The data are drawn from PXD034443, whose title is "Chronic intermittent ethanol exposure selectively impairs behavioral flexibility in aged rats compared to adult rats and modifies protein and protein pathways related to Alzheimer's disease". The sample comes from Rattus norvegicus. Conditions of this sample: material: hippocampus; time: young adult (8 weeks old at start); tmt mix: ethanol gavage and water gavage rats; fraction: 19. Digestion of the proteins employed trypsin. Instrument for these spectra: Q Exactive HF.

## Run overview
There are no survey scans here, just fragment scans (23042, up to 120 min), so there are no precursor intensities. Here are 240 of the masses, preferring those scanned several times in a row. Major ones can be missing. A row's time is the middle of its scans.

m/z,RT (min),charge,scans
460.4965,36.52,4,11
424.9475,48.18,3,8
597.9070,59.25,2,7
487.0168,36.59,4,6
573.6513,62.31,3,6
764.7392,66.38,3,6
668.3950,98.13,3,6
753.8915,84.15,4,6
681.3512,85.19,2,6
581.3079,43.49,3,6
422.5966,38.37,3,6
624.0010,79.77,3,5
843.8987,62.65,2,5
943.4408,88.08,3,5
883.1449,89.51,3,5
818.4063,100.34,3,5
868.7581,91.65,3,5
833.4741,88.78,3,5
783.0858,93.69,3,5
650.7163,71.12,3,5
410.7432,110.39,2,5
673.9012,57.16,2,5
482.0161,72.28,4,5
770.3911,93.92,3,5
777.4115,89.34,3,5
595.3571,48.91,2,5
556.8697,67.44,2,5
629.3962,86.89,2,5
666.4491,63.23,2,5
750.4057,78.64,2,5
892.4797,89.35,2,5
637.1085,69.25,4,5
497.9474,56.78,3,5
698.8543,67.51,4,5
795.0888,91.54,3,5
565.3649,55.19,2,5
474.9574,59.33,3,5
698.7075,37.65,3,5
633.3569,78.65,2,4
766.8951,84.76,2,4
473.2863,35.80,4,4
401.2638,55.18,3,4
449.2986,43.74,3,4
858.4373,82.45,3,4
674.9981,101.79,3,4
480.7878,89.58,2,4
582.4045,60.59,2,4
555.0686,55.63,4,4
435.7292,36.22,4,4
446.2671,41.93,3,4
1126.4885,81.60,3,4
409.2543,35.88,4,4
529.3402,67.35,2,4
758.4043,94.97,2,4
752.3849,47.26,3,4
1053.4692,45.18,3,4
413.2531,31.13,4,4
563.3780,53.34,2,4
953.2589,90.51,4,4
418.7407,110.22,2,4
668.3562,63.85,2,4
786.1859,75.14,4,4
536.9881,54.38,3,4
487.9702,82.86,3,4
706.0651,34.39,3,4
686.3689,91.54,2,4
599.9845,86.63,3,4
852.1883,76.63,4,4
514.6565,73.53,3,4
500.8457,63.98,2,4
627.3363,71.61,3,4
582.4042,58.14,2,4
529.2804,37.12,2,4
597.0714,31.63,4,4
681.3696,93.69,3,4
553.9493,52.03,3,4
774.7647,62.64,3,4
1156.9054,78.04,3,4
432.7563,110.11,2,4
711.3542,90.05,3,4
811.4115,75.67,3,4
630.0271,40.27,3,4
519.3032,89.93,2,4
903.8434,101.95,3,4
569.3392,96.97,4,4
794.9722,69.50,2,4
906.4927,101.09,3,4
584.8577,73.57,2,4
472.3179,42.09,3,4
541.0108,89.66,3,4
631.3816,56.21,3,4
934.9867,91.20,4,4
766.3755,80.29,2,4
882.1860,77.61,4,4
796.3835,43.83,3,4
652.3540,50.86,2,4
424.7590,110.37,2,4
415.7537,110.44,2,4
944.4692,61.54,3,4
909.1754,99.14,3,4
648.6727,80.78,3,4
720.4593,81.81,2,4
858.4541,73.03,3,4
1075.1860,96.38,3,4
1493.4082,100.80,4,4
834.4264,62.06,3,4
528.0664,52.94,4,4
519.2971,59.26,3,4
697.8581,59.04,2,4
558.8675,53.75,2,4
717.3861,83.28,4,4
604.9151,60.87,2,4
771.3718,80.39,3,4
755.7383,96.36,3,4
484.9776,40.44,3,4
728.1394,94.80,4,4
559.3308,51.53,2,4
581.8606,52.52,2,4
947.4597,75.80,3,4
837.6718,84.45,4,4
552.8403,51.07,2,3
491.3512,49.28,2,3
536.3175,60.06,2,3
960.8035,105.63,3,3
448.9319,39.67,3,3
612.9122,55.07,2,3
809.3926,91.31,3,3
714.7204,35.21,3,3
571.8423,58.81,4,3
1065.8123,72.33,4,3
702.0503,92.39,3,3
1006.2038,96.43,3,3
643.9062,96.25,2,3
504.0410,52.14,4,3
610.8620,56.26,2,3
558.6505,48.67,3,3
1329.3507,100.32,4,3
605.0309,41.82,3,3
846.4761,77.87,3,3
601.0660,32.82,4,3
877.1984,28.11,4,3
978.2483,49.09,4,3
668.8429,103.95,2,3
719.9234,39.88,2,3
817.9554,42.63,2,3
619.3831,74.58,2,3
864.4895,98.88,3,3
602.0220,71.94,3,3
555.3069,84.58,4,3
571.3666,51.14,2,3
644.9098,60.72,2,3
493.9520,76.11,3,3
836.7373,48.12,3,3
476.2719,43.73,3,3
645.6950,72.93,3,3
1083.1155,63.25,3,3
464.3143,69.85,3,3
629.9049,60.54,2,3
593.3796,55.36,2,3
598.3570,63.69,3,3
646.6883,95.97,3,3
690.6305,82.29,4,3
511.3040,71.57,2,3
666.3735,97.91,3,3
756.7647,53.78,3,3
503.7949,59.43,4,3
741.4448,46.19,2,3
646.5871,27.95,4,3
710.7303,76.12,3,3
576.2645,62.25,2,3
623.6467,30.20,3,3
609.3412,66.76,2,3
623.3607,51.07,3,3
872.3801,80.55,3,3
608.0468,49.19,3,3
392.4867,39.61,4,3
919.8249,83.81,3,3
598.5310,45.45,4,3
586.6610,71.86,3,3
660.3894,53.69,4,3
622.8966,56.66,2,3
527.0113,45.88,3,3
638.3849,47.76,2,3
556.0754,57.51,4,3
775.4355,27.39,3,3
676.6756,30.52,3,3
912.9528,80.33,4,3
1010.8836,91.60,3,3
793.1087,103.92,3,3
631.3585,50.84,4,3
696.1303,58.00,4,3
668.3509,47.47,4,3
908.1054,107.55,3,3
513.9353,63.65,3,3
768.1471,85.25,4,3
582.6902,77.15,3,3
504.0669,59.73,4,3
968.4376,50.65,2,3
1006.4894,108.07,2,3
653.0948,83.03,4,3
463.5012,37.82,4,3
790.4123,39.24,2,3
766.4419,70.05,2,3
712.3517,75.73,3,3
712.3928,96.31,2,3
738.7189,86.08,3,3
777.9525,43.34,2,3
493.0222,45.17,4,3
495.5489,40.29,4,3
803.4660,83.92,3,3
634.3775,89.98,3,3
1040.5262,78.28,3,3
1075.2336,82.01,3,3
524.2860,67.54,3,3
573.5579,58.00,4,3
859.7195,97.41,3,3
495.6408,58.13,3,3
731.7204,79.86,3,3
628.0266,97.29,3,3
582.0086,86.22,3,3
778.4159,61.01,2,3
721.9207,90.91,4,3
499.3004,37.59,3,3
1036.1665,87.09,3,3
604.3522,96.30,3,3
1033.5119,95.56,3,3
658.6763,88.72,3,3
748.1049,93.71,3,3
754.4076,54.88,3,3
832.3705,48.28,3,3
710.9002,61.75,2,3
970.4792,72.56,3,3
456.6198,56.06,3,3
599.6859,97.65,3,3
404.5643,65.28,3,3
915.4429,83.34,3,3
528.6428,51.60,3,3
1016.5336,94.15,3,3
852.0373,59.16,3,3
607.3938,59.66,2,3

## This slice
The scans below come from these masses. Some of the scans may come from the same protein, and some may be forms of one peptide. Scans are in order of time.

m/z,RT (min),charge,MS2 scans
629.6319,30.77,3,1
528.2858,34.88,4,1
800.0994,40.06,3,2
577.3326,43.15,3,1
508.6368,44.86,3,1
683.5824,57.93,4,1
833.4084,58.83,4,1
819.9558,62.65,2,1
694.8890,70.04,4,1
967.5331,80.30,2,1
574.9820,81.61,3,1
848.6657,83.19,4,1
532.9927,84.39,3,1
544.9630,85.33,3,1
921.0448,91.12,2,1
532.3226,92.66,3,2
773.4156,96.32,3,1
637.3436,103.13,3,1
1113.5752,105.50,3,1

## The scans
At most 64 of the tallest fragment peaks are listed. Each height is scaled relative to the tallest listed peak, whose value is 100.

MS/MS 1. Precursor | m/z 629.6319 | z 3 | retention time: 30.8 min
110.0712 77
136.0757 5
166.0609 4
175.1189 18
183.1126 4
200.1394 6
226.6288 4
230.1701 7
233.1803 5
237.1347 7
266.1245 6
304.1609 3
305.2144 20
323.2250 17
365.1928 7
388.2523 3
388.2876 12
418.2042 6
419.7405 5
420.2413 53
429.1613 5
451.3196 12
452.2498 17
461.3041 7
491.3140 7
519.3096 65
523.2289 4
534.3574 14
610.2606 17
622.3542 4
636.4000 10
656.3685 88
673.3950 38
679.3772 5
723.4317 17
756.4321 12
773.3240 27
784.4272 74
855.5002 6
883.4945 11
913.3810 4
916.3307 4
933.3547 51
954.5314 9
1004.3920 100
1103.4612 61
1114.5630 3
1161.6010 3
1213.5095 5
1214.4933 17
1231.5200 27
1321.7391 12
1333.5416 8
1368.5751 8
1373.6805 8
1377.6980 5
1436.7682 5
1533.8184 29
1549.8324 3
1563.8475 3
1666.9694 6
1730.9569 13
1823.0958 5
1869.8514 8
Hits: {"(tmtpro)-DVHQVAC(cam)YSC(cam)TSR": "99%"}
Protein: Kelch-like protein 22 (Klhl22, D3ZZC3)
Labelled peaks: imm. H 110.07 | imm. Y 136.08 | y(1) 175.12 | internal-VH 237.13 | internal-HQ 266.12 | intact tag 305.21 | internal-VHQ 365.19 | b(1) 420.24 | a(2) 491.31 | b(2) 519.31 | y(4) 523.23 | y(5) 610.26 | b(3) 656.37 | a(4) 756.43 | y(6) 773.32 | b(4) 784.43 | a(5) 855.50 | b(5) 883.49 | y(7)-NH3 916.33 | y(7) 933.35 | b(6) 954.53 | y(8) 1004.39 | y(9) 1103.46 | b(7) 1114.56 | y(10)-H2O 1213.51 | y(10)-NH3 1214.49 | y(10) 1231.52 | y(11) 1368.58

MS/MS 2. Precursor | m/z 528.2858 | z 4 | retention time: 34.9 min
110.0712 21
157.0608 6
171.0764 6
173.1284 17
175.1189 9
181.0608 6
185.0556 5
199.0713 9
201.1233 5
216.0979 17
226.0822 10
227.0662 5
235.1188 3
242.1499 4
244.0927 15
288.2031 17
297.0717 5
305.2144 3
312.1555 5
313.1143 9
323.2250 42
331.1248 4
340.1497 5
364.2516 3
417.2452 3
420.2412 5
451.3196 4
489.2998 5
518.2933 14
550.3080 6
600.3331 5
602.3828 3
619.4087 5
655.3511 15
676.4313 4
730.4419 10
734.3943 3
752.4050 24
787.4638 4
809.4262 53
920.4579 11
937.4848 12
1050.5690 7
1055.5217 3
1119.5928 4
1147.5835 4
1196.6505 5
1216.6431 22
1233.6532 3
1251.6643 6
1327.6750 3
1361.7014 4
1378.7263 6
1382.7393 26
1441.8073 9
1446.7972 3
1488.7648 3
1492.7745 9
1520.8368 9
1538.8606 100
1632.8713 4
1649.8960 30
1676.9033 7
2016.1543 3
Hits: {"(tmtpro)-NESLQPSLQGPHTELR": "99%"}
Protein: Kelch-like protein 22 (Klhl22, D3ZZC3)
Labelled peaks: imm. H 110.07 | y(1) 175.12 | y(2) 288.20 | intact tag 305.21 | y(3) 417.25 | y(4) 518.29 | y(5) 655.35 | y(6)-H2O 734.39 | y(6) 752.41 | y(7) 809.43 | y(8)-NH3 920.46 | y(8) 937.48 | y(9) 1050.57 | y(10)-H2O 1119.59 | y(11)-H2O 1216.64

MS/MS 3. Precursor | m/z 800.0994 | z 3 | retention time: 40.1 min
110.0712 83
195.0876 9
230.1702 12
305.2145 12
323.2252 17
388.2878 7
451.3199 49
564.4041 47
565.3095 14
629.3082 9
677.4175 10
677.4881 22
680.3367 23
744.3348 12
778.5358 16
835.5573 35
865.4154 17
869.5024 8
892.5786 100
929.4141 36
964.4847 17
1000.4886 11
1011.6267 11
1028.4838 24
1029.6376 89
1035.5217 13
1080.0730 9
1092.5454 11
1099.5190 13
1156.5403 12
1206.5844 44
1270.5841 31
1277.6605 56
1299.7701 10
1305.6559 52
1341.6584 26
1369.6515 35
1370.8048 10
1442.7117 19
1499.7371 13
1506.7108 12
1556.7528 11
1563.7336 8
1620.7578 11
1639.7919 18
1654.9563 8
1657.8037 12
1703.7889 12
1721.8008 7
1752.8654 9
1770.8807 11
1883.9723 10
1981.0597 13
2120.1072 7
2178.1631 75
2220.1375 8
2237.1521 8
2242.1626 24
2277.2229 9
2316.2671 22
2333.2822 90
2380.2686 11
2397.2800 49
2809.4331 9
Hits: {"IM(ox)RPDDANVAGNVHGGTILK(tmtpro)": "85%", "IMRP(ox)DDANVAGNVHGGTILK(tmtpro)": "15%"}
Protein: Cytosolic acyl coenzyme A thioester hydrolase (Acot7, Q64559)
Labelled peaks for the first candidate: imm. H 110.07 | internal-HG 195.09 | intact tag 305.21 | y(1) 451.32 | y(2) 564.40 | b(5)-CH4SO 565.31 | b(5) 629.31 | y(3) 677.49 | b(6)-CH4SO 680.34 | b(6) 744.33 | y(4) 778.54 | y(5) 835.56 | b(8)-CH4SO 865.42 | y(6) 892.58 | b(8) 929.41 | b(9)-CH4SO 964.48 | a(9) 1000.49 | y(7)-H2O 1011.63 | b(9) 1028.48 | y(7) 1029.64 | b(10)-CH4SO 1035.52 | b(11)-CH4SO 1092.55 | b(10) 1099.52 | b(11) 1156.54 | b(12)-CH4SO 1206.58 | b(12) 1270.58 | y(10) 1299.77 | b(13)-CH4SO 1305.66 | a(13) 1341.66 | b(13) 1369.65 | y(11) 1370.80 | b(14)-CH4SO 1442.71 | b(15)-CH4SO 1499.74 | b(14) 1506.71 | b(16)-CH4SO 1556.75 | b(15) 1563.73 | b(16) 1620.76 | y(14) 1654.96 | b(17)-CH4SO 1657.80 | b(17)-H2O 1703.79 | b(17) 1721.80 | b(18)-CH4SO 1770.88 | b(19)-CH4SO 1883.97

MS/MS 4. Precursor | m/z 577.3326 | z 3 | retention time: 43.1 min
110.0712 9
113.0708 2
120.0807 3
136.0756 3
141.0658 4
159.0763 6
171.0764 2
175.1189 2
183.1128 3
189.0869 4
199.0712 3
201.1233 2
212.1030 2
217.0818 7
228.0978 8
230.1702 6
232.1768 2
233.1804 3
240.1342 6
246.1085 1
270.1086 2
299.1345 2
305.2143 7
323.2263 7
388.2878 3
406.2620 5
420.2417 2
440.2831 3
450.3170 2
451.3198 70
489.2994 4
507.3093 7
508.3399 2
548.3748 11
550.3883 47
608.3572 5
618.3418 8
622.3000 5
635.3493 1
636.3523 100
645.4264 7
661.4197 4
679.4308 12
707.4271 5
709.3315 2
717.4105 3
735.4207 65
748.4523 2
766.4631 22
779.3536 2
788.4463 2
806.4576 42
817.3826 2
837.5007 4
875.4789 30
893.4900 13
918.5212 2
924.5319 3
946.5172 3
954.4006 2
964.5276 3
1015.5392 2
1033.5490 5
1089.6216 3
Hits: {"(tmtpro)-TTEVASASEVK(tmtpro)": "99%"}
Protein: Erythrocyte membrane protein band 4.1-like 2 (Epb41l2, A0A0G2K162)
Labelled peaks: internal-AS-H2O 141.07 | internal-AS 159.08 | internal-SE-CO 189.09 | internal-SE-H2O 199.07 | internal-SE 217.08 | internal-SAS-H2O 228.10 | internal-SAS 246.11 | intact tag 305.21 | b(1) 406.26 | y(1) 451.32 | b(2)-H2O 489.30 | b(2) 507.31 | y(2) 550.39 | a(3) 608.36 | b(3)-H2O 618.34 | b(3) 636.35 | y(3)-H2O 661.42 | y(3) 679.43 | a(4) 707.43 | b(4)-H2O 717.41 | b(4) 735.42 | y(4)-H2O 748.45 | y(4) 766.46 | b(5)-H2O 788.45 | b(5) 806.46 | y(5) 837.50 | b(6)-H2O 875.48 | b(6) 893.49 | y(6) 924.53 | b(7)-H2O 946.52 | b(7) 964.53 | b(8)-H2O 1033.55

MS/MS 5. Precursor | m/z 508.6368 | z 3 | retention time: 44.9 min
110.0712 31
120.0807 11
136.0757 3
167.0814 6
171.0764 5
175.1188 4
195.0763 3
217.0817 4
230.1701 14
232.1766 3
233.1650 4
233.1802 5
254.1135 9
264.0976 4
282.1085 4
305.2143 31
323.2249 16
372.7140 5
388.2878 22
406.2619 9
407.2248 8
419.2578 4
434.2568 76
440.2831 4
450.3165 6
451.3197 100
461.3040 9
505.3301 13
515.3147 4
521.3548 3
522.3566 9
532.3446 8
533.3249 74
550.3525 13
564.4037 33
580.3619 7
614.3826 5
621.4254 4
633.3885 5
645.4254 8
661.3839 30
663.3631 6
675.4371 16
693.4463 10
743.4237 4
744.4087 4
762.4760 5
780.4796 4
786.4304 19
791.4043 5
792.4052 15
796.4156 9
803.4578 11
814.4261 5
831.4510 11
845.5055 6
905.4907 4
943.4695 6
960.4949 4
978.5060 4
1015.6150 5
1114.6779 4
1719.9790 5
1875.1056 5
Hits: {"(tmtpro)-EVQT(-h2o)SELK(tmtpro)": "85%", "anything else": "15%"}
Protein: Erythrocyte membrane protein band 4.1-like 2 (Epb41l2, A0A0G2K162)
Labelled peaks: internal-T(-h2o)S 171.08 | internal-SE 217.08 | intact tag 305.21 | a(1) 406.26 | b(1) 434.26 | y(1) 451.32 | a(2) 505.33 | b(2)-H2O 515.31 | b(2) 533.32 | y(2) 564.40 | a(3) 633.39 | b(3) 661.38 | y(3)-H2O 675.44 | y(3) 693.45 | y(4) 780.48 | a(5) 803.46 | b(5)-NH3 814.43 | b(5) 831.45 | y(5)-H2O 845.51 | b(6)-NH3 943.47 | b(6) 960.49

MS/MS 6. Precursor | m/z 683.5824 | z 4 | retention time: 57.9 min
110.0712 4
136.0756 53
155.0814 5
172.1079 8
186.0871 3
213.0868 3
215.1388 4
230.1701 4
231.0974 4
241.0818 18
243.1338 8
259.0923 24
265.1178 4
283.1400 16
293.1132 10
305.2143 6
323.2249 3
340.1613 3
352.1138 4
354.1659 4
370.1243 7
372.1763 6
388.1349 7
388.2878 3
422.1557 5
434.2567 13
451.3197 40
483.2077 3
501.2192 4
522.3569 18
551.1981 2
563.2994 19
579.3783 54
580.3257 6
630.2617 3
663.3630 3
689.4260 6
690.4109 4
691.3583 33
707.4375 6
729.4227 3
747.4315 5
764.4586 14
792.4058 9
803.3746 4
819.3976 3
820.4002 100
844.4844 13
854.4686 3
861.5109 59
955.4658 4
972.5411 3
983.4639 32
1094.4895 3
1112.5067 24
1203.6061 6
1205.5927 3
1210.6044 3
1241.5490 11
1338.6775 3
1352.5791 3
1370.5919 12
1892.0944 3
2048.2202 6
Hits: {"(tmtpro)-EEQEYEEELEEEPGQGAK(tmtpro)": "99%"}
Protein: Erythrocyte membrane protein band 4.1-like 2 (Epb41l2, A0A0G2K162)
Labelled peaks: imm. Y 136.08 | internal-PG 155.08 | internal-GQ 186.09 | internal-EL-CO 215.14 | internal-EE-CO 231.10 | internal-EE-H2O 241.08 | internal-EL 243.13 | internal-EE 259.09 | internal-EY-CO 265.12 | internal-PGQ 283.14 | internal-EY 293.11 | intact tag 305.21 | internal-PGQG 340.16 | internal-EEL-H2O 354.17 | internal-EEE-H2O 370.12 | internal-EEL 372.18 | internal-EEE 388.13 | internal-EYE 422.16 | b(1) 434.26 | y(1) 451.32 | internal-EEEL 501.22 | y(2) 522.36 | internal-EYEE 551.20 | b(2) 563.30 | y(3) 579.38 | a(3) 663.36 | y(4)-H2O 689.43 | y(4)-NH3 690.41 | b(3) 691.36 | y(4) 707.44 | y(5)-NH3 747.43 | y(5) 764.46 | a(4) 792.41 | b(4)-NH3 803.37 | b(4) 820.40 | y(6)-NH3 844.48 | y(6) 861.51 | a(5) 955.47 | y(7)-H2O 972.54 | b(5) 983.46 | b(6)-H2O 1094.49 | b(6) 1112.51 | b(7) 1241.55 | b(8)-H2O 1352.58 | b(8) 1370.59

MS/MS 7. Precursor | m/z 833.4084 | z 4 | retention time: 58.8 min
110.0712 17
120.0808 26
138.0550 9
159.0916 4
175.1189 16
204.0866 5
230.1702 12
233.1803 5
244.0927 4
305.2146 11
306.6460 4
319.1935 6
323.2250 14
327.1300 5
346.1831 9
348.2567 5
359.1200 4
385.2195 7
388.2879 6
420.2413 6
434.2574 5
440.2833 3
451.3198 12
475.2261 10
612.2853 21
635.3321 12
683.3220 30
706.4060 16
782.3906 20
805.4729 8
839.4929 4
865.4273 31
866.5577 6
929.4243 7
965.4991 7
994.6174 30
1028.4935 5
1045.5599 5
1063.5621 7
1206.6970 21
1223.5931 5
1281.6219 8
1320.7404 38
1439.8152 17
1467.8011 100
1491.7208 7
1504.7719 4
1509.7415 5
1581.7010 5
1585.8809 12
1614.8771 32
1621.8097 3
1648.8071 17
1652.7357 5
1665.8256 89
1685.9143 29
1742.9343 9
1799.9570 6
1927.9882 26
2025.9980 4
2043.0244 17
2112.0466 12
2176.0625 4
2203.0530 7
Hits: {"(tmtpro)-EK(tmtpro)QPDNFFAGGEDC(cam)VVM(ox)VAHENGR": "99%"}
Protein: Neurocan core protein (Ncan, P55067)
Labelled peaks: imm. H 110.07 | imm. F 120.08 | y(1) 175.12 | internal-EN 244.09 | intact tag 305.21 | y(5)++ 306.65 | internal-PDN 327.13 | y(3) 346.18 | internal-GGED 359.12 | b(1) 434.26 | y(4) 475.23 | y(5) 612.29 | y(6) 683.32 | y(7) 782.39 | y(8)-CH4SO 865.43 | b(2) 866.56 | y(8) 929.42 | b(3) 994.62 | y(9) 1028.49 | y(10)-CH4SO 1063.56 | b(5) 1206.70 | y(11)-CH4SO 1223.59 | b(6) 1320.74 | a(7) 1439.82 | b(7) 1467.80 | y(15)-CH4SO 1581.70 | b(8) 1614.88 | y(16)-CH4SO 1652.74 | b(9) 1685.91 | b(10) 1742.93 | b(11) 1799.96

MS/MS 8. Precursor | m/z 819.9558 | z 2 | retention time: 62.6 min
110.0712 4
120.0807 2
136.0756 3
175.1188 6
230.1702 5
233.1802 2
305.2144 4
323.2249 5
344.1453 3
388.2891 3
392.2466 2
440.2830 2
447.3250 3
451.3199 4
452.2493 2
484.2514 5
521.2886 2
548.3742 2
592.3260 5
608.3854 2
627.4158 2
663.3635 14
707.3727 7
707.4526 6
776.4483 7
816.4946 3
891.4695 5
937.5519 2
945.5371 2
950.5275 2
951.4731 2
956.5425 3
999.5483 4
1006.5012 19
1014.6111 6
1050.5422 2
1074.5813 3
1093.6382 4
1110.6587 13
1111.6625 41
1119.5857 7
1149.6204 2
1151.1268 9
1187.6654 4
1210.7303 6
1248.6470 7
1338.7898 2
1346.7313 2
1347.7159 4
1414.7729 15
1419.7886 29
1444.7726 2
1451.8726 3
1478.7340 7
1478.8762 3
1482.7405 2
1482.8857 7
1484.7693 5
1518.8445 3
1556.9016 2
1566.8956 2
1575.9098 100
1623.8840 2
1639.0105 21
Hits: {"(tmtpro)-M(ox)IEEAGVIISTR": "90%"}
Protein: Cytosolic acyl coenzyme A thioester hydrolase (Acot7, Q64559)
Labelled peaks: y(1) 175.12 | intact tag 305.21 | b(1) 452.25 | y(8) 816.49 | y(9) 945.54 | b(6) 951.47 | b(7) 1050.54 | y(10) 1074.58 | y(11) 1187.67
Another precursor seems to contribute: (tmtpro)-SEAALDDLQVPPK(tmtpro)PPDR/3 at m/z 819.46, with y(4) 484.25 | b(2) 521.29 | b(3) 592.33 | b(4) 663.36 | b(5) 776.45 | b(6) 891.47 | b(7) 1006.50 | y(7) 1110.66 | b(8) 1119.59

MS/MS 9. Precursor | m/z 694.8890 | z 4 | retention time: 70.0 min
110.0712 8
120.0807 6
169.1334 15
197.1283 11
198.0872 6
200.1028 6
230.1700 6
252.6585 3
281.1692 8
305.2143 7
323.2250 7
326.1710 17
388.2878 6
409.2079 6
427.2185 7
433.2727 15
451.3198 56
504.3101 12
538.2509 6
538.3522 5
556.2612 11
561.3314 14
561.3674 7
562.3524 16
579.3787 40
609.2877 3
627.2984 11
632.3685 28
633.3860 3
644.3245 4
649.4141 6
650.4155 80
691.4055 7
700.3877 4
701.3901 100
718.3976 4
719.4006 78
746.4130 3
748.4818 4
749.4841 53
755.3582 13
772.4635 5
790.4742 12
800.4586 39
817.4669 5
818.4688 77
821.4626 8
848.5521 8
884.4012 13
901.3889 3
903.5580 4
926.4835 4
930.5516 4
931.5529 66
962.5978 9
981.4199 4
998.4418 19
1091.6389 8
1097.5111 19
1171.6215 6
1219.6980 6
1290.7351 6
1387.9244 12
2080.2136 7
Hits: {"(tmtpro)-QAGASVLPVETEAQENVVAQK(tmtpro)": "99%"}
Protein: Erythrocyte membrane protein band 4.1-like 2 (Epb41l2, A0A0G2K162)
Labelled peaks: internal-PV-CO 169.13 | internal-PV 197.13 | internal-AQ 200.10 | intact tag 305.21 | internal-PVE 326.17 | internal-PVET 427.22 | b(1) 433.27 | y(1) 451.32 | b(2) 504.31 | internal-PVETE 556.26 | b(3) 561.33 | y(2)-H2O 561.37 | y(2)-NH3 562.35 | y(2) 579.38 | internal-PVETEA 627.30 | b(4) 632.37 | y(3)-NH3 633.39 | y(3) 650.42 | a(5) 691.41 | b(5)-H2O 701.39 | b(5) 719.40 | y(4) 749.48 | a(6) 790.47 | b(6)-H2O 800.46 | b(6) 818.47 | y(5) 848.55 | a(7) 903.56 | b(7) 931.55 | y(6) 962.60 | y(7) 1091.64 | y(8) 1219.70 | y(9) 1290.74

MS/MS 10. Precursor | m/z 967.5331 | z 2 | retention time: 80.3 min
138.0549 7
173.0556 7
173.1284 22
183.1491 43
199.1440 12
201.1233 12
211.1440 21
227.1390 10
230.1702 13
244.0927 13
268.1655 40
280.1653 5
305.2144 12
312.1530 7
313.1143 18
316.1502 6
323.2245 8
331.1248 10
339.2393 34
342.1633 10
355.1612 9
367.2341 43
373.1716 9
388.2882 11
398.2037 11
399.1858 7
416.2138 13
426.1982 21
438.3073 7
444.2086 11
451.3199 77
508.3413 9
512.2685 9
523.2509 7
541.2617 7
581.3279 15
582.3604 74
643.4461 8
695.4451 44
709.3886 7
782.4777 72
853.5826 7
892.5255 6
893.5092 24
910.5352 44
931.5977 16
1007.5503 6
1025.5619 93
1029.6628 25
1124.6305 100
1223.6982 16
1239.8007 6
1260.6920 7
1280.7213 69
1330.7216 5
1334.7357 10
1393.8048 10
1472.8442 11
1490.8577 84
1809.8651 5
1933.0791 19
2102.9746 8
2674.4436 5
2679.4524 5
Hits: {"SLDGAPIGVVDQSLMK(tmtpro)": "99%"}
Protein: Erythrocyte membrane protein band 4.1-like 2 (Epb41l2, A0A0G2K162)
Labelled peaks: internal-DG 173.06 | a(2) 173.13 | internal-PI-CO 183.15 | internal-VV 199.14 | b(2) 201.12 | internal-PI 211.14 | internal-DQ 244.09 | internal-PIG 268.17 | intact tag 305.21 | internal-DQS-H2O 313.11 | b(3) 316.15 | internal-DQS 331.12 | b(4)-H2O 355.16 | internal-PIGV 367.23 | b(4) 373.17 | a(5) 416.21 | b(5)-H2O 426.20 | b(5) 444.21 | y(1) 451.32 | b(6)-H2O 523.25 | b(6) 541.26 | internal-PIGVVD 581.33 | y(2) 582.36 | y(3) 695.45 | y(4) 782.48 | y(5)-H2O 892.53 | y(5)-NH3 893.51 | y(5) 910.54 | y(6)-H2O 1007.55 | y(6) 1025.56 | y(7) 1124.63 | y(8) 1223.70 | y(9) 1280.72 | y(10) 1393.80 | y(11)-H2O 1472.84 | y(11) 1490.86

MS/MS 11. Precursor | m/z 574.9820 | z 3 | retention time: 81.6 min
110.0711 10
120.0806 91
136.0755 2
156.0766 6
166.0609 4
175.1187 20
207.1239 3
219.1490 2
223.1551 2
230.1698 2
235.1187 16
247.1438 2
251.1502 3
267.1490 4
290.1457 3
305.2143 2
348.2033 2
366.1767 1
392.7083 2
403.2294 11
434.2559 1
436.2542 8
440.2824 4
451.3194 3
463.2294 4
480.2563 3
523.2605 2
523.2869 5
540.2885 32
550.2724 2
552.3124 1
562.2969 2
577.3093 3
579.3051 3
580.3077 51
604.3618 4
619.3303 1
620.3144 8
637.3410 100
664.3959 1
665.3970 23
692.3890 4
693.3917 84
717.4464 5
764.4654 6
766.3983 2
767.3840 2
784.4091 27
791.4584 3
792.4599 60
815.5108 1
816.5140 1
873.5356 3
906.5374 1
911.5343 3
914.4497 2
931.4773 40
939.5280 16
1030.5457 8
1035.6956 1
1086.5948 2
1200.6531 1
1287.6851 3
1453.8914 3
Hits: {"(tmtpro)-MSGLVFFPHLDR": "99%"}
Protein: Exo/endonuclease G (Exog, A0ABK0LY75)
Labelled peaks: imm. H 110.07 | imm. F 120.08 | y(1) 175.12 | internal-PH-CO 207.12 | internal-VF-CO 219.15 | internal-HL-CO 223.16 | internal-PH 235.12 | internal-VF 247.14 | internal-HL 251.15 | y(2) 290.15 | intact tag 305.21 | internal-PHL 348.20 | internal-HLD 366.18 | y(6)++ 392.71 | y(3) 403.23 | b(1) 436.25 | internal-PHLD 463.23 | y(4)-NH3 523.26 | b(2) 523.29 | y(4) 540.29 | a(3) 552.31 | b(3)-H2O 562.30 | b(3) 580.31 | y(5)-H2O 619.33 | y(5)-NH3 620.31 | y(5) 637.34 | a(4) 665.40 | b(4) 693.39 | a(5) 764.47 | y(6)-H2O 766.40 | y(6)-NH3 767.38 | y(6) 784.41 | b(5) 792.46 | a(6) 911.53 | y(7)-NH3 914.45 | y(7) 931.48 | b(6) 939.53 | y(8) 1030.55 | b(7) 1086.59 | y(10) 1200.65 | y(11) 1287.69

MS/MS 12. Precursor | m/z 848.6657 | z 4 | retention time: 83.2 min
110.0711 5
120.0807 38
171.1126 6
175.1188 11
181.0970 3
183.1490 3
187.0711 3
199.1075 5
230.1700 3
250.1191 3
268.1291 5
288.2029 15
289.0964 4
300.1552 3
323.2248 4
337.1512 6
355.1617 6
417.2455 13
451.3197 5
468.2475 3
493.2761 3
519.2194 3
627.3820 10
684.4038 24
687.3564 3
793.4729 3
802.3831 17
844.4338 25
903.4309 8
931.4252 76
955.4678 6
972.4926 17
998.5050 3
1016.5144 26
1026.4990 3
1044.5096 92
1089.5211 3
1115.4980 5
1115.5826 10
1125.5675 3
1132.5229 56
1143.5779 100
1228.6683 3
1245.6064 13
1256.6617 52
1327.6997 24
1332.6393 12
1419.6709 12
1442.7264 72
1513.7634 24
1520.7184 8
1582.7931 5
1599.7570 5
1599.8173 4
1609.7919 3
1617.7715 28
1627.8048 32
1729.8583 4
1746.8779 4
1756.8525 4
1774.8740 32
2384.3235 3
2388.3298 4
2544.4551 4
Hits: {"(tmtpro)-MGHGDEIVLADANFPTSSIC(cam)QC(cam)GPIEIR": "99%"}
Protein: Fucose mutarotase (RGD1311186_predicted, A6HXF9)
Labelled peaks: imm. H 110.07 | imm. F 120.08 | internal-PT-CO 171.11 | y(1) 175.12 | internal-PT-H2O 181.10 | internal-AD 187.07 | internal-PT 199.11 | y(2) 288.20 | internal-C(cam)Q 289.10 | internal-LAD 300.16 | y(3) 417.25 | b(2) 493.28 | y(5) 627.38 | y(6) 684.40 | b(4) 687.36 | b(5) 802.38 | y(7) 844.43 | a(6) 903.43 | b(6) 931.43 | y(8)-NH3 955.47 | y(8) 972.49 | a(7) 1016.51 | b(7)-H2O 1026.50 | b(7) 1044.51 | y(9)-NH3 1115.50 | a(8) 1115.58 | b(8)-H2O 1125.57 | y(9) 1132.52 | b(8) 1143.58 | a(9) 1228.67 | y(10) 1245.61 | b(9) 1256.66 | b(10) 1327.70 | y(11) 1332.64 | y(12) 1419.67 | b(11) 1442.73 | b(12) 1513.76 | y(13) 1520.72 | y(14)-H2O 1599.76 | a(13) 1599.82 | b(13)-H2O 1609.79 | y(14) 1617.77 | b(13) 1627.80 | a(14) 1746.88 | b(14)-H2O 1756.85 | b(14) 1774.87

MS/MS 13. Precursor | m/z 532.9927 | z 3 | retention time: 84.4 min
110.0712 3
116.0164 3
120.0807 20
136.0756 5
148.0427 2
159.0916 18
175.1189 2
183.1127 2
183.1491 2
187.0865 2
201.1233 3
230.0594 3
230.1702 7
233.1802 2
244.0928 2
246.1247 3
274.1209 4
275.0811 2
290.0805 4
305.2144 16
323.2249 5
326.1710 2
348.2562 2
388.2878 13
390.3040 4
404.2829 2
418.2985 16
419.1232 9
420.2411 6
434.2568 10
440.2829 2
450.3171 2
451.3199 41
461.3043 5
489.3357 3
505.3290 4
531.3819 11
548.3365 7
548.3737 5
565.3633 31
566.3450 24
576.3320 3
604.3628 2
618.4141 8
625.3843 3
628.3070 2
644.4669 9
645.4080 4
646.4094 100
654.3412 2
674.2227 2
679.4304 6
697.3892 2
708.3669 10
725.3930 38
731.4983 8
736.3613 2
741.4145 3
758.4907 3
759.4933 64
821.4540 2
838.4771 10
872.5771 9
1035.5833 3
Hits: {"(tmtpro)-LDLILC(cam)NK(tmtpro)": "98%"}
Protein: Nonsense-mediated mRNA decay factor (Smg5, E9PU03)
Labelled peaks: internal-LC(cam)-CO 246.12 | internal-LC(cam) 274.12 | internal-C(cam)N 275.08 | intact tag 305.21 | a(1) 390.30 | b(1) 418.30 | y(1) 451.32 | a(2) 505.33 | y(2)-NH3 548.34 | y(2) 565.36 | a(3) 618.41 | b(3) 646.41 | y(3)-NH3 708.37 | y(3) 725.39 | a(4) 731.50 | b(4) 759.49 | y(4)-NH3 821.45 | y(4) 838.48 | b(5) 872.58

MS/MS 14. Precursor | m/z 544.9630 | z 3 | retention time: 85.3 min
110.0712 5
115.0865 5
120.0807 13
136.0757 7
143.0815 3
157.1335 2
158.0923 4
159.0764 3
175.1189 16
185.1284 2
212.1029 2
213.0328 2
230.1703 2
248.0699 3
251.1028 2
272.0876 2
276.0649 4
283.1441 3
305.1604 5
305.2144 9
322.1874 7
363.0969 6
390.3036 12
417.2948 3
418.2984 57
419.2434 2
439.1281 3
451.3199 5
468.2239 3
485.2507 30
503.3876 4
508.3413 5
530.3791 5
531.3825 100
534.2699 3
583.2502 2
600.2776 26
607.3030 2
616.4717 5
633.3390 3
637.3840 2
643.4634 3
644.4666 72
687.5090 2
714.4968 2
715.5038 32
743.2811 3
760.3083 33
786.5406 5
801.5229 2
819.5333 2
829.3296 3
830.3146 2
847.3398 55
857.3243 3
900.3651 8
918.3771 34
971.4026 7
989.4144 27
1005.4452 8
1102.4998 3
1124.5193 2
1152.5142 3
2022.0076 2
Hits: {"(tmtpro)-ILLAASC(cam)DYFR": "99%"}
Protein: Kelch-like protein 22 (Klhl22, D3ZZC3)
Labelled peaks: internal-AA-CO 115.09 | imm. F 120.08 | imm. Y 136.08 | internal-AA 143.08 | internal-LA-CO 157.13 | y(1)-NH3 158.09 | internal-AS 159.08 | y(1) 175.12 | internal-LA 185.13 | internal-SC(cam) 248.07 | internal-C(cam)D 276.06 | y(2)-NH3 305.16 | intact tag 305.21 | y(2) 322.19 | internal-SC(cam)D 363.10 | a(1) 390.30 | b(1) 418.30 | internal-C(cam)DY 439.13 | y(3)-NH3 468.22 | y(3) 485.25 | a(2) 503.39 | b(2) 531.38 | y(4)-NH3 583.25 | y(4) 600.28 | a(3) 616.47 | b(3) 644.47 | a(4) 687.51 | b(4) 715.50 | y(5)-NH3 743.28 | y(5) 760.31 | b(5) 786.54 | y(6)-H2O 829.33 | y(6)-NH3 830.31 | y(6) 847.34 | y(7)-H2O 900.37 | y(7) 918.38 | y(8)-H2O 971.40 | y(8) 989.41 | y(9) 1102.50

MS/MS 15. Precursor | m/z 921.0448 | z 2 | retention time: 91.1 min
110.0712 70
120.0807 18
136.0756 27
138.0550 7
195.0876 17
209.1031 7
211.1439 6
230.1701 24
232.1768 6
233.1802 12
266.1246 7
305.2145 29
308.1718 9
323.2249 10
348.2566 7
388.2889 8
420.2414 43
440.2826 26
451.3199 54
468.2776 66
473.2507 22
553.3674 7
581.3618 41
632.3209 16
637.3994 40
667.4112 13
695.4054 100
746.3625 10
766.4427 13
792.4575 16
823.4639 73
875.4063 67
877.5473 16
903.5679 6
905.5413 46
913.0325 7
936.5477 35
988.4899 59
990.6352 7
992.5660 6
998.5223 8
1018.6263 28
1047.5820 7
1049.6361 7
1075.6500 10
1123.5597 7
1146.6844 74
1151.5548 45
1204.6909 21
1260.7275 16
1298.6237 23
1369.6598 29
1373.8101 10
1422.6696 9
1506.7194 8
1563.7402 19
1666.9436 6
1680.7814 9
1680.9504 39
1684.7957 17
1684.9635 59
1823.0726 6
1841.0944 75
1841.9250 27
Hits: {"(tmtpro)-YLNPLLGEWK(tmtpro)": "99%"}
Protein: Kelch-like protein 22 (Klhl22, D3ZZC3)
Labelled peaks: imm. Y 136.08 | internal-PL 211.14 | intact tag 305.21 | a(1) 440.28 | y(1) 451.32 | b(1) 468.28 | a(2) 553.37 | b(2) 581.36 | y(2) 637.40 | a(3) 667.41 | b(3) 695.41 | y(3) 766.44 | b(4) 792.46 | y(4) 823.46 | a(5) 877.55 | b(5) 905.54 | y(5) 936.55 | a(6) 990.64 | b(6) 1018.63 | y(6) 1049.64 | b(7) 1075.65 | y(7) 1146.68 | b(8) 1204.69 | y(8) 1260.73 | y(9) 1373.81

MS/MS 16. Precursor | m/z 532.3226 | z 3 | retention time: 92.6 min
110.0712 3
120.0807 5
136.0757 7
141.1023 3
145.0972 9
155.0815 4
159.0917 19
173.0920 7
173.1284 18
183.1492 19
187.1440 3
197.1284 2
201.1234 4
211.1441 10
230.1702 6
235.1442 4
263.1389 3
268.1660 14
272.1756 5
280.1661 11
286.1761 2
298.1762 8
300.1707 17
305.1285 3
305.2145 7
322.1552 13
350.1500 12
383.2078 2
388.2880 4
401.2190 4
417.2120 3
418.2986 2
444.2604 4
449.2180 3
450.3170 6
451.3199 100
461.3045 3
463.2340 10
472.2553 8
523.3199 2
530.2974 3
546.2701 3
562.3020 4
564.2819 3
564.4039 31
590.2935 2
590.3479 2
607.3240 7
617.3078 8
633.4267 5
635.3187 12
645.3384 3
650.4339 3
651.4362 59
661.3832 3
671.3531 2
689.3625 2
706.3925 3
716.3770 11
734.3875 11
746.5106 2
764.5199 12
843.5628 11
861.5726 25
Hits: {"ATLWYVPLSLK(tmtpro)": "99%"}
Protein: Cytosolic acyl coenzyme A thioester hydrolase (Acot7, Q64559)
Labelled peaks: imm. Y 136.08 | a(2) 145.10 | b(2)-H2O 155.08 | imm. W 159.09 | b(2) 173.09 | internal-LS-CO 173.13 | internal-PL-CO 183.15 | internal-VP 197.13 | internal-LS 201.12 | internal-PL 211.14 | internal-YV-CO 235.14 | internal-YV 263.14 | b(3)-H2O 268.17 | internal-LW-CO 272.18 | internal-PLS-H2O 280.17 | b(3) 286.18 | internal-PLS 298.18 | internal-LW 300.17 | intact tag 305.21 | internal-WY-CO 322.16 | internal-WY 350.15 | internal-TLW-H2O 383.21 | internal-TLW 401.22 | a(4) 444.26 | internal-WYV 449.22 | y(1) 451.32 | internal-LWY 463.23 | b(4) 472.26 | internal-WYVP 546.27 | internal-LWYV 562.30 | internal-TLWY 564.28 | y(2) 564.40 | a(5) 607.32 | b(5)-H2O 617.31 | y(3)-H2O 633.43 | b(5) 635.32 | y(3) 651.44 | a(6) 706.39 | b(6)-H2O 716.38 | b(6) 734.39 | y(4)-H2O 746.51 | y(4) 764.52 | y(5)-H2O 843.56 | y(5) 861.57

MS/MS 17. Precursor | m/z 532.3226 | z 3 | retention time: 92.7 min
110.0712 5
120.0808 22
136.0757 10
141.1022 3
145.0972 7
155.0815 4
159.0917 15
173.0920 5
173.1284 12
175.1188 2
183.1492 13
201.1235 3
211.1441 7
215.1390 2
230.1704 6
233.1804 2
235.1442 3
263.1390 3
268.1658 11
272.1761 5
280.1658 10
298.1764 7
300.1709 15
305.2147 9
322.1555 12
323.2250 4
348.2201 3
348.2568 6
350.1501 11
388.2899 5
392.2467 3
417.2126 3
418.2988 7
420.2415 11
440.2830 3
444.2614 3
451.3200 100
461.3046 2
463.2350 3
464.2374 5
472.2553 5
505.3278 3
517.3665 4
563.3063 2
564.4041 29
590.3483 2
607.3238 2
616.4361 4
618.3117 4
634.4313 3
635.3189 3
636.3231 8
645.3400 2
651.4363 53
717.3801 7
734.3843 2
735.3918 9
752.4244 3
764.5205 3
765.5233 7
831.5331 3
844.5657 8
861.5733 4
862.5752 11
The same precursor as scan 16 and at about the same time. Recurring here: scan 16's b(4), b(5), b(6), y(1), y(2), y(3), y(4) and y(5).
Hits: {"ATLWYVPLSLK(tmtpro)": "99%"}
Protein: Cytosolic acyl coenzyme A thioester hydrolase (Acot7, Q64559)
Labelled peaks: imm. Y 136.08 | a(2) 145.10 | b(2)-H2O 155.08 | imm. W 159.09 | b(2) 173.09 | internal-LS-CO 173.13 | internal-PL-CO 183.15 | internal-LS 201.12 | internal-PL 211.14 | internal-TL 215.14 | internal-YV-CO 235.14 | internal-YV 263.14 | b(3)-H2O 268.17 | internal-LW-CO 272.18 | internal-PLS-H2O 280.17 | internal-PLS 298.18 | internal-LW 300.17 | intact tag 305.21 | internal-WY-CO 322.16 | internal-WY 350.15 | a(4) 444.26 | y(1) 451.32 | internal-LWY 463.24 | b(4) 472.26 | y(2) 564.40 | a(5) 607.32 | b(5) 635.32 | y(3) 651.44 | b(6) 734.38 | y(4) 764.52 | y(5) 861.57

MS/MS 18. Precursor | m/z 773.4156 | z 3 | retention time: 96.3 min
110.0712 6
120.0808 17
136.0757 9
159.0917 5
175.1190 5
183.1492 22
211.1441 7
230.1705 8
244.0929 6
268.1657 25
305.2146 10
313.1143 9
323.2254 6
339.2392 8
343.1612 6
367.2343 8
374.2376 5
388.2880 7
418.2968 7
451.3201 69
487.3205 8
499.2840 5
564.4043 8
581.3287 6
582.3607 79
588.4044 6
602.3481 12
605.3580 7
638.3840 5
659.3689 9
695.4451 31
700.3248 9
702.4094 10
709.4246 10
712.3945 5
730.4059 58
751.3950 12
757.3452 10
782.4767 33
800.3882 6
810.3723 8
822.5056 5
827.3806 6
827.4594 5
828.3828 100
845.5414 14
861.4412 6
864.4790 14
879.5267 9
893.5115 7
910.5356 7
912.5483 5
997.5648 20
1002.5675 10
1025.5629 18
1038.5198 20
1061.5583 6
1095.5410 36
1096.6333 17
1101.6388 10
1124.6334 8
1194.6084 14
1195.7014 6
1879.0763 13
Compared with scan 10, the neutral mass is about 384.17 Da heavier. The peaks in common include that scan's y(1), y(2), y(3), y(4), y(5), y(6) and y(7). Moved by the same mass: scan 10's b(3) to 700.32, b(4) to 757.35, b(5) to 828.38.
Hits: {"(tmtpro)-S(ph)LDGAPIGVVDQSLMK(tmtpro)": "98%"}
Protein: Erythrocyte membrane protein band 4.1-like 2 (Epb41l2, A0A0G2K162)
Labelled peaks: internal-PI-CO 183.15 | internal-PI 211.14 | internal-DQ 244.09 | internal-PIG 268.17 | intact tag 305.21 | internal-VDQ 343.16 | internal-PIGV 367.23 | y(1) 451.32 | b(2)-H3PO4 487.32 | internal-PIGVVD 581.33 | y(2) 582.36 | b(3)-H3PO4 602.35 | b(4)-H3PO4 659.37 | y(3) 695.45 | b(3) 700.32 | b(5)-H3PO4 730.41 | b(4) 757.35 | y(4) 782.48 | a(5) 800.39 | b(5)-H2O 810.37 | b(6)-H3PO4 827.46 | b(5) 828.38 | y(5)-NH3 893.51 | y(5) 910.54 | b(8)-H3PO4 997.56 | y(6) 1025.56 | b(7) 1038.52 | b(8) 1095.54 | b(9)-H3PO4 1096.63 | y(7) 1124.63 | b(9) 1194.61 | b(10)-H3PO4 1195.70

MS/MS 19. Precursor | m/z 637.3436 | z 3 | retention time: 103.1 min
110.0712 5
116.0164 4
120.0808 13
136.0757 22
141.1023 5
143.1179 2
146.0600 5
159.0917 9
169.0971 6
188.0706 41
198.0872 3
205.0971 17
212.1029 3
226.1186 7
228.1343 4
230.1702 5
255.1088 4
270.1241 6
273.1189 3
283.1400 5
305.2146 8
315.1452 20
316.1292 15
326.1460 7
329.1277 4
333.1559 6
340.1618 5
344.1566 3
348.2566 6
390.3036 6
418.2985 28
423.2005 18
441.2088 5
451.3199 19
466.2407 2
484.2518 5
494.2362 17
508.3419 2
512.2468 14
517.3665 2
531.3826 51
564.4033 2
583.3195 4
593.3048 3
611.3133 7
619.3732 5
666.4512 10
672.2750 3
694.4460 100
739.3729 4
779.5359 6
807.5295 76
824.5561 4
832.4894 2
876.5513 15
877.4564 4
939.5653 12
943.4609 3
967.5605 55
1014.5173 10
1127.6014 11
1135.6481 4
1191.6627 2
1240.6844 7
Hits: {"(tmtpro)-LLYLC(cam)PAGGGTAVQW": "99%"}
Protein: Immunoglobulin superfamily containing leucine-rich repeat protein 2 (Islr2, M0R4G0)
Labelled peaks: imm. Y 136.08 | internal-PA-CO 141.10 | imm. W 159.09 | internal-PA 169.10 | y(1) 205.10 | internal-PAG 226.12 | internal-VQ 228.13 | internal-GGGT 273.12 | internal-PAGG 283.14 | intact tag 305.21 | y(2)-H2O 315.15 | y(2)-NH3 316.13 | internal-C(cam)PA 329.13 | y(2) 333.16 | internal-PAGGG 340.16 | a(1) 390.30 | b(1) 418.30 | internal-PAGGGT 441.21 | b(2) 531.38 | a(3) 666.45 | b(3) 694.45 | a(4) 779.54 | b(4) 807.53 | a(5) 939.57 | y(10) 943.46 | b(5) 967.56 | b(7) 1135.65

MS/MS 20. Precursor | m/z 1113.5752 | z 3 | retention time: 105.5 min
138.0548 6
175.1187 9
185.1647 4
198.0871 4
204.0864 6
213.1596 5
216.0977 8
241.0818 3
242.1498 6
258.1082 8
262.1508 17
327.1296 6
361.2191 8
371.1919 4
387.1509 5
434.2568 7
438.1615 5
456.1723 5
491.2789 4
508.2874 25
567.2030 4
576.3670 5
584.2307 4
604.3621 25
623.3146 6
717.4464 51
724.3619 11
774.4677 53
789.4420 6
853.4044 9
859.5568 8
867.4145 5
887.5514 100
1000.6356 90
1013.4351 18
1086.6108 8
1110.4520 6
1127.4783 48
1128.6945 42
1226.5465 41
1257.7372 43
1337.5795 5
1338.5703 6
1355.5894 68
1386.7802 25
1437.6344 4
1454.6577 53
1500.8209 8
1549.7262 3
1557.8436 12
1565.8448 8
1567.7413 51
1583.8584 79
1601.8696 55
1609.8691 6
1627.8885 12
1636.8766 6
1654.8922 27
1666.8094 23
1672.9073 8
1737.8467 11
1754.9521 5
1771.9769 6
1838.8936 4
Hits: {"(tmtpro)-EGLIGLLQEENTAVLVEVNC(cam)ETDFVSR": "99%"}
Protein: Elongation factor Ts, mitochondrial (Tsfm, Q9QYU2)
Labelled peaks: y(1) 175.12 | internal-VL-CO 185.16 | internal-NT-H2O 198.09 | internal-VL 213.16 | internal-NT 216.10 | internal-LQ 242.15 | internal-QE 258.11 | y(2) 262.15 | y(3) 361.22 | internal-LQE 371.19 | internal-QEE 387.15 | b(1) 434.26 | b(2) 491.28 | y(4) 508.29 | a(3) 576.37 | b(3) 604.36 | y(5) 623.31 | b(4) 717.45 | y(6) 724.36 | b(5) 774.47 | y(7) 853.40 | a(6) 859.56 | b(6) 887.55 | b(7) 1000.64 | y(8) 1013.44 | y(9)-NH3 1110.45 | y(9) 1127.48 | b(8) 1128.69 | y(10) 1226.55 | b(9) 1257.74 | y(11)-H2O 1337.58 | y(11)-NH3 1338.57 | y(11) 1355.59 | b(10) 1386.78 | y(12)-NH3 1437.63 | y(12) 1454.66 | b(11) 1500.82 | y(13)-H2O 1549.73 | y(13) 1567.74 | b(12)-H2O 1583.86 | b(12) 1601.87 | b(13)-H2O 1654.89 | y(14) 1666.81 | b(13) 1672.91 | y(15) 1737.85 | b(14)-NH3 1754.95 | b(14) 1771.98 | y(16) 1838.89

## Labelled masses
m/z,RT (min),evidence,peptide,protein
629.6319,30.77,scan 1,(tmtpro)-DVHQVAC(cam)YSC(cam)TSR,Klhl22
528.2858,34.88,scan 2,(tmtpro)-NESLQPSLQGPHTELR,Klhl22
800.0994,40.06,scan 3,IM(ox)RPDDANVAGNVHGGTILK(tmtpro) (site uncertain),Acot7
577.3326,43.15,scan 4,(tmtpro)-TTEVASASEVK(tmtpro),Epb41l2
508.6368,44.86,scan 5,(tmtpro)-EVQT(-h2o)SELK(tmtpro),Epb41l2
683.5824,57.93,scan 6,(tmtpro)-EEQEYEEELEEEPGQGAK(tmtpro),Epb41l2
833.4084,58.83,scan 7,(tmtpro)-EK(tmtpro)QPDNFFAGGEDC(cam)VVM(ox)VAHENGR,Ncan
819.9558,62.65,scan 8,(tmtpro)-M(ox)IEEAGVIISTR,Acot7
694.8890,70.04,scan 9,(tmtpro)-QAGASVLPVETEAQENVVAQK(tmtpro),Epb41l2
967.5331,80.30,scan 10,SLDGAPIGVVDQSLMK(tmtpro),Epb41l2
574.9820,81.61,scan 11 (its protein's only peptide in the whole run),(tmtpro)-MSGLVFFPHLDR,Exog (rests on one peptide)
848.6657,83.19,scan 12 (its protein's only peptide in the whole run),(tmtpro)-MGHGDEIVLADANFPTSSIC(cam)QC(cam)GPIEIR,Fucose mutarotase (A6HXF9) (rests on one peptide)
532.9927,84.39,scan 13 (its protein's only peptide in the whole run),(tmtpro)-LDLILC(cam)NK(tmtpro),Smg5 (rests on one peptide)
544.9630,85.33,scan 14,(tmtpro)-ILLAASC(cam)DYFR,Klhl22
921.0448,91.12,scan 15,(tmtpro)-YLNPLLGEWK(tmtpro),Klhl22
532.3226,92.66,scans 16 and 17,ATLWYVPLSLK(tmtpro),Acot7
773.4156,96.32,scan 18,(tmtpro)-S(ph)LDGAPIGVVDQSLMK(tmtpro),Epb41l2
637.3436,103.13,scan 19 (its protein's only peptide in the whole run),(tmtpro)-LLYLC(cam)PAGGGTAVQW,Islr2 (rests on one peptide)
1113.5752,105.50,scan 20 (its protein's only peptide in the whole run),(tmtpro)-EGLIGLLQEENTAVLVEVNC(cam)ETDFVSR,Tsfm (rests on one peptide)

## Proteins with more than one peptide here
- Scans 1, 2, 14 and 15: 4 peptides of Kelch-like protein 22 (Klhl22, D3ZZC3). These scans cover residues 66-76, 279-294, 320-329 and 510-522 of its 634 residues.
- Scans 3, 8, 16 and 17: 3 peptides of Cytosolic acyl coenzyme A thioester hydrolase (Acot7, Q64559). These scans cover residues 60-91 and 159-169 of its 381 residues.
- Scans 4, 5, 6, 9, 10 and 18: 5 peptides of Erythrocyte membrane protein band 4.1-like 2 (Epb41l2, A0A0G2K162). These scans cover residues 2-12, 191-198, 545-560, 812-829 and 845-865 of its 1048 residues.